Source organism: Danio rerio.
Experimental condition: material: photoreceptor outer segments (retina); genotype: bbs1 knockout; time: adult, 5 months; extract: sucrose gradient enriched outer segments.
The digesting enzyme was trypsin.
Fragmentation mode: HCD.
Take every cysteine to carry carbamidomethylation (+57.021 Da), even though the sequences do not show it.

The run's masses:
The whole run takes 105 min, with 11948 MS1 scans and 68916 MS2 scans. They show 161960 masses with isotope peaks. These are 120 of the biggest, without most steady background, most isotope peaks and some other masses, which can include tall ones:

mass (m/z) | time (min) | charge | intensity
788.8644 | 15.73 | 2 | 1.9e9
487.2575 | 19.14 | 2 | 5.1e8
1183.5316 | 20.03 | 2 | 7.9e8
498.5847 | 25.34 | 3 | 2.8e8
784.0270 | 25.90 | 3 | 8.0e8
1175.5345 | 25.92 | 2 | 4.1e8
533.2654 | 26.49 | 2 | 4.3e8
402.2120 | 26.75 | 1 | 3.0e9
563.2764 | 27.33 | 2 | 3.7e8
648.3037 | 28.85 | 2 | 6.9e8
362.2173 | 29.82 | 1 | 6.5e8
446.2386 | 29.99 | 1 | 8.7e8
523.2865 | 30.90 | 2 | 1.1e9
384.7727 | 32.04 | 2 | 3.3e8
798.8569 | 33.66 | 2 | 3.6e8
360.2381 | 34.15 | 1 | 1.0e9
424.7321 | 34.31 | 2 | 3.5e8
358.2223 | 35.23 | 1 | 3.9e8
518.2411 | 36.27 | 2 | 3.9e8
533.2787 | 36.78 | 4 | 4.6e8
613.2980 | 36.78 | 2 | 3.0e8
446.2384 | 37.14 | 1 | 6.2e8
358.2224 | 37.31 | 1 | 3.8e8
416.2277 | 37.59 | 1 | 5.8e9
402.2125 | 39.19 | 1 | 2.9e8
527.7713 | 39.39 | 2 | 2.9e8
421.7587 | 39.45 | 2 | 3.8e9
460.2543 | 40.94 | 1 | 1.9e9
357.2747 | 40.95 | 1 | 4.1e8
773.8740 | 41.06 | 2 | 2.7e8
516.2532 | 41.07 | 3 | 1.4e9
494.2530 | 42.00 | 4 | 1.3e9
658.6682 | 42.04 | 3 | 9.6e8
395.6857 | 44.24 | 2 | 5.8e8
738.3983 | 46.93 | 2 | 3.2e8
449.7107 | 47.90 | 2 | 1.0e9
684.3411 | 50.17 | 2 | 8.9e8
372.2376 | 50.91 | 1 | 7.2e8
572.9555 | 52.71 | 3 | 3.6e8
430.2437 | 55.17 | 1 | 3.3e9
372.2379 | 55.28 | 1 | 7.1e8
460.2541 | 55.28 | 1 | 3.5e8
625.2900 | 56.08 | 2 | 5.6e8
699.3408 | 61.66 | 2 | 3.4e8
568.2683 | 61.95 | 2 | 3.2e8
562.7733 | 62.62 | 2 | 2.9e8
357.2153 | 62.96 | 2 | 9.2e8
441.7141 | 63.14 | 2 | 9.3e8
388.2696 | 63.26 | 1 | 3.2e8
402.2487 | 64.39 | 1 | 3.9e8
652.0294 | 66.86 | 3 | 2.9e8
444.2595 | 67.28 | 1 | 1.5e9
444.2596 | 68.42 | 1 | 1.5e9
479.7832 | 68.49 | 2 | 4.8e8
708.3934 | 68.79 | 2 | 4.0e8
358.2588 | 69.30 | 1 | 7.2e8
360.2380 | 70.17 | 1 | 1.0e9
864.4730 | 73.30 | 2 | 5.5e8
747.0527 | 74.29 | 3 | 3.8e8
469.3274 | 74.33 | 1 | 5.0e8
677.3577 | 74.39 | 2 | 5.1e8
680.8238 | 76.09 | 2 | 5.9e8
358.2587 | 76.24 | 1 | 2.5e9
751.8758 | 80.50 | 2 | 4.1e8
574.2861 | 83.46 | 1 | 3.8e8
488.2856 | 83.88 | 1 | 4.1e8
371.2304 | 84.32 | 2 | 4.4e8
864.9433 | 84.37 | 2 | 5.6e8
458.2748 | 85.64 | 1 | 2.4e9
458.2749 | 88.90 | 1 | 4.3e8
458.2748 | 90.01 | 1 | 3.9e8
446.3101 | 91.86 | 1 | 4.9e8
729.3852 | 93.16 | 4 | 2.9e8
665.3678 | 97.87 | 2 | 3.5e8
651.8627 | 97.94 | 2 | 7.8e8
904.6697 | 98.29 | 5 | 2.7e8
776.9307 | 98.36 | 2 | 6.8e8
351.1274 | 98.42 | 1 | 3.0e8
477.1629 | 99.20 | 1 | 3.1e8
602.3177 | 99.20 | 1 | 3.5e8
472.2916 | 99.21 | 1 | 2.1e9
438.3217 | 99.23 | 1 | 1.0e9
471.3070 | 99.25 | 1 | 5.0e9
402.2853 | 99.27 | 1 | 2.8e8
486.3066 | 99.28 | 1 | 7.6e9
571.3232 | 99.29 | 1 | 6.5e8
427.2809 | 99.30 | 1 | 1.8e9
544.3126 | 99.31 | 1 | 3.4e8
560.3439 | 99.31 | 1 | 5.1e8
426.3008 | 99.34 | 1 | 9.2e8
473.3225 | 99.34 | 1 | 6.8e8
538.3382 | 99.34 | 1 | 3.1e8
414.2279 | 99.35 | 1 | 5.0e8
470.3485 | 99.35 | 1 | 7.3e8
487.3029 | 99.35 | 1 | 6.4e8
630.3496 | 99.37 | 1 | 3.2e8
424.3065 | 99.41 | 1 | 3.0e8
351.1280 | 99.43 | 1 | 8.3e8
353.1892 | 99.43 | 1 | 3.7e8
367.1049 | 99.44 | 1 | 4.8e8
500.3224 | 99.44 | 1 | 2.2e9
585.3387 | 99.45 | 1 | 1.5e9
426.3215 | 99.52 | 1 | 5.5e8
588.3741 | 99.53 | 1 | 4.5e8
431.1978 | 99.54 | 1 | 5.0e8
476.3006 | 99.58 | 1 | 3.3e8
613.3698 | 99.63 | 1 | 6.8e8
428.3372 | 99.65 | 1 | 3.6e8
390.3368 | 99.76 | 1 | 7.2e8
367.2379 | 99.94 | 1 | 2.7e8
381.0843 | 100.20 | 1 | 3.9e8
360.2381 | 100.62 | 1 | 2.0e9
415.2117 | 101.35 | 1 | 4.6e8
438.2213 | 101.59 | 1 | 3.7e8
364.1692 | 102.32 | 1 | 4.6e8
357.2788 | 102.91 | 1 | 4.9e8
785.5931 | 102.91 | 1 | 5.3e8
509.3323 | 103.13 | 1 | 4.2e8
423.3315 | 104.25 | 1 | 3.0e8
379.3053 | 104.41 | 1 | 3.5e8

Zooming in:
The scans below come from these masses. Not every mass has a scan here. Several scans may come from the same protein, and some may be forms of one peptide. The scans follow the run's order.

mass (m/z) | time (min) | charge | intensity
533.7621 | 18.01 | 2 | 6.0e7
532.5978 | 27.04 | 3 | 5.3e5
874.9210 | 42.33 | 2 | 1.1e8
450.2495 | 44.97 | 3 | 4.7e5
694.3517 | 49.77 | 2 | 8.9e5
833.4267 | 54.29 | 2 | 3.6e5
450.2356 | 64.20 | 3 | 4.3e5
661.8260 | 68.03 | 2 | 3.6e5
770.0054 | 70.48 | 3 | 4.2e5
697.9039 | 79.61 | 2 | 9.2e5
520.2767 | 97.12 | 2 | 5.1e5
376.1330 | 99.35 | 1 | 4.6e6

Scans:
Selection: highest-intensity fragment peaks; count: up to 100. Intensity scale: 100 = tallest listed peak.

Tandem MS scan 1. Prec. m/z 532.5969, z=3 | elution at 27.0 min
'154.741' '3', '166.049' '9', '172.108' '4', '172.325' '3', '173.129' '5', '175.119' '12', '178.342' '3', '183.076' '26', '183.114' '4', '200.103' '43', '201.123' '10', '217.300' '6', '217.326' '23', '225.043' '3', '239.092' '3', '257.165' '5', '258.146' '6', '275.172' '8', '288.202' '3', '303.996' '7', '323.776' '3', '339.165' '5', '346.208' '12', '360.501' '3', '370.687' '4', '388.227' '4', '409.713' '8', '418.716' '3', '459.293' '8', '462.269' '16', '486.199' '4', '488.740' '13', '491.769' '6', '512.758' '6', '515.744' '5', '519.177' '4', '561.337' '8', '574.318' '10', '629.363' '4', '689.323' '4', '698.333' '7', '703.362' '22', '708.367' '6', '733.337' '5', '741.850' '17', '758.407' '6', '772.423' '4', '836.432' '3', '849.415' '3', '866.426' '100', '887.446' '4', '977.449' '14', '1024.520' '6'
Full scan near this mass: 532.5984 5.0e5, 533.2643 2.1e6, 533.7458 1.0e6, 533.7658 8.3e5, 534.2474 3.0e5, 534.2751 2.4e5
Candidate sequences: {"ISENQHEELQNVR": "secure"}
From: Atlastin-1 (atl1, E9QGX9)
Identified fragments: 173.13: a2; 175.12: y1; 183.11: b2-H2O; 201.12: b2; 257.17: y2-NH3; 388.23: y3; 512.76: y8^2; 629.36: y5; 689.32: y11-H2O^2; 698.33: y11^2; 733.34: y12-NH3^2; 741.85: y12^2; 758.41: y6; 887.45: y7; 1024.52: y8
Likely interfering peptide: AQYEDIAQK [z=2] - 200.10: b2; 275.17: y2; 346.21: y3; 459.29: y4; 574.32: y5; 703.36: y6; 866.43: y7

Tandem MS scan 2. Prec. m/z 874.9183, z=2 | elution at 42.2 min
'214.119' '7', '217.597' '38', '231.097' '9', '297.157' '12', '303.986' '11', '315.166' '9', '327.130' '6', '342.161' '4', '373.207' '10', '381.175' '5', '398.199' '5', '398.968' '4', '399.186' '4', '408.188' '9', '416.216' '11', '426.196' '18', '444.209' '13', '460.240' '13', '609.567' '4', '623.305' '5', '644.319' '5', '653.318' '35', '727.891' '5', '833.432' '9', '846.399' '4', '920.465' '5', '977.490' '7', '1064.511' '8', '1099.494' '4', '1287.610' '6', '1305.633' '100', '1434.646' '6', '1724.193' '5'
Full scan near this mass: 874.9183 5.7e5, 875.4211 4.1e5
Candidate sequences: unassigned

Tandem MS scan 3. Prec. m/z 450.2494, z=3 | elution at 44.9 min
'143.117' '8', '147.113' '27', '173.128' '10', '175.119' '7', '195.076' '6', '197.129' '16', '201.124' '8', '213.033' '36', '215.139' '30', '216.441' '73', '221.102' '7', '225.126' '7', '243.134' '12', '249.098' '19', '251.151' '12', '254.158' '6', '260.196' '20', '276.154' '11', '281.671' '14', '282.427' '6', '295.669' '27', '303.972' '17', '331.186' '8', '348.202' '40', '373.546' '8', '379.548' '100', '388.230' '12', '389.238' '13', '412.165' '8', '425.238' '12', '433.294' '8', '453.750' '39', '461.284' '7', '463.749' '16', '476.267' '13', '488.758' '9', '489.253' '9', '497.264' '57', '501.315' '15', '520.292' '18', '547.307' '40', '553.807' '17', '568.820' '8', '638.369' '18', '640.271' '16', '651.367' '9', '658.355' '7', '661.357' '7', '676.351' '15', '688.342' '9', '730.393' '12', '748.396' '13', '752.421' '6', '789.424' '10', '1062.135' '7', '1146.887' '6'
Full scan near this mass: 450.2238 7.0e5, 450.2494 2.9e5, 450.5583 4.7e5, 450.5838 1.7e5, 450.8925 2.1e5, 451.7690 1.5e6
Candidate sequences: {"ELLSGPNHINVR": "secure"}
From: Phosphoglucomutase-1 (pgm1, Q7SXW7)
Identified fragments: 175.12: y1; 215.14: a2; 225.13: b2-H2O; 243.13: b2; 388.23: y3; 425.24: y7^2; 453.75: y8^2; 488.76: y9-NH3^2; 497.26: y9^2; 501.32: y4; 553.81: y10^2; 638.37: y5; 752.42: y6

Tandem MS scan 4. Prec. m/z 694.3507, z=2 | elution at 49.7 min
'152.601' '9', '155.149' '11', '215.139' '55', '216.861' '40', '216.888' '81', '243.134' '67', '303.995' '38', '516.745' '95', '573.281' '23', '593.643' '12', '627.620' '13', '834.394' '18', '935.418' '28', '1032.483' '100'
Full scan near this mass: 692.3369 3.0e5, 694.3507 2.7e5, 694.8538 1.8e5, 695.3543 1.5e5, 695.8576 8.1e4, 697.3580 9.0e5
Candidate sequences: {"ELLPTGDAEVSEK": "probable"}
From: Equilibrative nucleoside transporter 2 (LOC100334018, A0AC58G1Y3)
Identified fragments: 215.14: a2; 243.13: b2; 516.75: y10^2; 573.28: y11^2; 834.39: y8; 935.42: y9; 1032.48: y10

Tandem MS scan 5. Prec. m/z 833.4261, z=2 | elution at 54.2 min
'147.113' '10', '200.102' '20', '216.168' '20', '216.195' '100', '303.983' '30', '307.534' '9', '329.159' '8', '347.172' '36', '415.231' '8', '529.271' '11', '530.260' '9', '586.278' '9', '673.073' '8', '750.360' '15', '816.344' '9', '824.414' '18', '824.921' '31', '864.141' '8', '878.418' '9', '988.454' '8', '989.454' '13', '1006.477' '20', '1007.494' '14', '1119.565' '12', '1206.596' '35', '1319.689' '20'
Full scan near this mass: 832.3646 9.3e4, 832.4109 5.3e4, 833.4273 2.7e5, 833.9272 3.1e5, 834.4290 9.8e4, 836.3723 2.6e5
Candidate sequences: {"QAFISLQQESASTQK": "secure"}
From: Equilibrative nucleoside transporter 2 (LOC100334018, A0AC58G1Y3)
Identified fragments: 147.11: y1; 200.10: b2; 329.16: b3-H2O; 347.17: b3; 529.27: b5-H2O; 530.26: b5-NH3; 750.36: y7; 824.41: p-H2O^2; 824.92: p-NH3^2; 878.42: y8; 988.45: y9-H2O; 989.45: y9-NH3; 1006.48: y9; 1119.57: y10; 1206.60: y11; 1319.69: y12

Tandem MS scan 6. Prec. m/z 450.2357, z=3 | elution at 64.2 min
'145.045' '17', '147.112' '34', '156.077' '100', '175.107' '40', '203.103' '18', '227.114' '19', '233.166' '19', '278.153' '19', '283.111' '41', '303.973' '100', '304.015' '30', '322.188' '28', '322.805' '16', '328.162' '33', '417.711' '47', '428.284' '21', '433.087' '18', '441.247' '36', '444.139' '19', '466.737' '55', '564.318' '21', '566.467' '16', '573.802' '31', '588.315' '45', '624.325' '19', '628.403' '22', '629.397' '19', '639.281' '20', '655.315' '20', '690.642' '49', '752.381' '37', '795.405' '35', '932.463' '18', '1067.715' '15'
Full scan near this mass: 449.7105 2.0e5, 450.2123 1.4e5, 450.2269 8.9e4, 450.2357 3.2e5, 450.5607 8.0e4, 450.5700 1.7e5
Candidate sequences: {"TTTLHFEQLMK": "probable"}
From: deoxyguanosine kinase (dguok, A5WUY2)
Identified fragments: 147.11: y1; 175.11: a2; 203.10: b2; 278.15: y2; 466.74: y7^2; 573.80: y9^2; 624.33: y10^2; 795.41: y6; 932.46: y7

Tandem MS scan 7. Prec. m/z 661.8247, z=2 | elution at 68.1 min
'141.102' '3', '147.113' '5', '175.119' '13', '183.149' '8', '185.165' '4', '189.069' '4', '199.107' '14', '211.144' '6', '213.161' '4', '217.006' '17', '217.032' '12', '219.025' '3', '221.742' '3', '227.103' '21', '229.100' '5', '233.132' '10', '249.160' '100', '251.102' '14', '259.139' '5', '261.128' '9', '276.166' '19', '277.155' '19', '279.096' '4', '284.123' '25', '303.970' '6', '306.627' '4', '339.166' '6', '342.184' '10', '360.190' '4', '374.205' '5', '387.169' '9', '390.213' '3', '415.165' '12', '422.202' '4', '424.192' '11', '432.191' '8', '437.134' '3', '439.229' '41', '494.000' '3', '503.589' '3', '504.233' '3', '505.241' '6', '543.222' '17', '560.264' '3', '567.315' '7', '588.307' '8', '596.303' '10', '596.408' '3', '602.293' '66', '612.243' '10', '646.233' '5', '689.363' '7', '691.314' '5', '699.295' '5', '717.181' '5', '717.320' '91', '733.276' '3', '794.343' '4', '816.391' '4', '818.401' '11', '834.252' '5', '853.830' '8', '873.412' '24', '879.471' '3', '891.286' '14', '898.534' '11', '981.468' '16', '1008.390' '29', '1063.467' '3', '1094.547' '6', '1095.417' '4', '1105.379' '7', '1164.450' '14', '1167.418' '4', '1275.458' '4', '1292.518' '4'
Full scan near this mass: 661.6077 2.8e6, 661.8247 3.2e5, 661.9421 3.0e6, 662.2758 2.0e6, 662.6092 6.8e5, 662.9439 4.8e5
Candidate sequences: {"MPLYETPTGWK": "secure"}
From: Phosphoglucomutase-1 (pgm1, Q7SXW7)
Identified fragments: 147.11: y1; 229.10: b2; 342.18: b3; 390.21: y3; 505.24: b4; 588.31: y5; 596.30: y10^2; 689.36: y6; 717.32: b6-H2O; 818.40: y7; 981.47: y8; 1094.55: y9

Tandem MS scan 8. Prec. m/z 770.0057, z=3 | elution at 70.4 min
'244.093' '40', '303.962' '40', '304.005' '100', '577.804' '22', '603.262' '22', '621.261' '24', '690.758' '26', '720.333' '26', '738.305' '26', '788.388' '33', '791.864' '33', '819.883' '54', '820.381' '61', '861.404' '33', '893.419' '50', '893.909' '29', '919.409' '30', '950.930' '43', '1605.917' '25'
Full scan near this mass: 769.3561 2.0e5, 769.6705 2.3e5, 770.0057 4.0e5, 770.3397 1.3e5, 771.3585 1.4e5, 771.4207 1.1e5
Candidate sequences: {"GGEYDFGAAFDGDGDRNM(+15.99)VLGK selected as M+1": "uncertain"}
From: Phosphoglucomutase-1 (pgm1, Q7SXW7), if the peptide is right
Identified fragments: 244.09: b3; 720.33: y13^2; 819.88: y16^2; 820.38: y16^2 iso1; 893.42: y17^2; 950.93: y18^2

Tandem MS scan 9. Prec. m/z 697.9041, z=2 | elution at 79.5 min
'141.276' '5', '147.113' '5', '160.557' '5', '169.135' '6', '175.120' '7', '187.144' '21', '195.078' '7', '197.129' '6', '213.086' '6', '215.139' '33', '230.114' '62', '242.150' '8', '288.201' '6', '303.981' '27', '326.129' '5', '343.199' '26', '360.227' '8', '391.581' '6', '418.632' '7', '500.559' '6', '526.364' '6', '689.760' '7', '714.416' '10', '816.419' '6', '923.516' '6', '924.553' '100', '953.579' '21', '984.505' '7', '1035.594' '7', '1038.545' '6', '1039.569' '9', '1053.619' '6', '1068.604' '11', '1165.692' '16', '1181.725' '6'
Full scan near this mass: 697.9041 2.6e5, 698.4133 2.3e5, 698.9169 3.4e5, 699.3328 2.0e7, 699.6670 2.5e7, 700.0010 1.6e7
Candidate sequences: {"TQLQPLPDTLLR": "secure"}
From: deoxyguanosine kinase (dguok, A5WUY2)
Identified fragments: 175.12: y1; 187.14: internal TL-CO; 197.13: internal TL-H2O; 213.09: b2-NH3; 215.14: internal TL; 230.11: b2; 242.15: internal QL; 288.20: y2; 343.20: b3; 714.42: y6; 924.55: y8; 1035.59: y9-NH3; 1165.69: y10

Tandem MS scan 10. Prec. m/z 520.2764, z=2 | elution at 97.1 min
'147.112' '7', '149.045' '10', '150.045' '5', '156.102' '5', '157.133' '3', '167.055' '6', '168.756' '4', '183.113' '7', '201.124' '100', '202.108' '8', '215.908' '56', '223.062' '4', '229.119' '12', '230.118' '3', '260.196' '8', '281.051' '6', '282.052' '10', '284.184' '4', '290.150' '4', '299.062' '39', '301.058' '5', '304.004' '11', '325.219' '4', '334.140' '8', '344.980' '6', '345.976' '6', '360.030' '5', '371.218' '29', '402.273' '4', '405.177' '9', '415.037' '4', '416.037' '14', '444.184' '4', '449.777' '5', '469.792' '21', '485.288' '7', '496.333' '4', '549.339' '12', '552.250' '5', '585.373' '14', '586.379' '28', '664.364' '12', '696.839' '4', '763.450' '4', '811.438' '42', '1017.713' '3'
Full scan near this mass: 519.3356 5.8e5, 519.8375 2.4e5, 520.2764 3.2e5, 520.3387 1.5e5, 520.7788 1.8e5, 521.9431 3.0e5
Candidate sequences: {"DIFDFAALK": "secure"}
From: Phosphoglucomutase-1 (pgm1, Q7SXW7)
Identified fragments: 147.11: y1; 201.12: a2; 229.12: b2; 260.20: y2; 290.15: internal FAA; 334.14: internal DFA; 402.27: y4; 405.18: internal DFAA; 549.34: y5; 664.36: y6; 811.44: y7

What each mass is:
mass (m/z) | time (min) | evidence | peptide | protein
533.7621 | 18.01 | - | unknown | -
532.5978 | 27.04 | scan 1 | ISENQHEELQNVR | atl1
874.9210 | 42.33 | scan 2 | unknown | -
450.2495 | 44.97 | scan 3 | ELLSGPNHINVR | pgm1
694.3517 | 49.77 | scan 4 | ELLPTGDAEVSEK | Equilibrative nucleoside transporter 2 (A0AC58G1Y3)
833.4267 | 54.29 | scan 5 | QAFISLQQESASTQK | Equilibrative nucleoside transporter 2 (A0AC58G1Y3)
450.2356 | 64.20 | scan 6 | TTTLHFEQLMK | dguok
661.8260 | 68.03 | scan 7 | MPLYETPTGWK | pgm1
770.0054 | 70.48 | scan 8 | GGEYDFGAAFDGDGDRNM(+15.99)VLGK selected as M+1 (uncertain) | pgm1, if the peptide is right
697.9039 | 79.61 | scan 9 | TQLQPLPDTLLR | dguok
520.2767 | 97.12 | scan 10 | DIFDFAALK | pgm1
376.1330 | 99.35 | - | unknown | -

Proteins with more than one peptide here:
- Scans 3, 7 and 10: 3 peptides of Phosphoglucomutase-1 (pgm1, Q7SXW7). These scans cover residues 200-220 and 349-359 of its 561 residues. Scan 8 may belong here too.
- Scans 4 and 5: 2 peptides of Equilibrative nucleoside transporter 2 (LOC100334018, A0AC58G1Y3). These scans cover residues 230-242 and 271-285 of its 460 residues.
- Scans 6 and 9: 2 peptides of deoxyguanosine kinase (dguok, A5WUY2). These scans cover residues 112-123 and 226-236 of its 269 residues.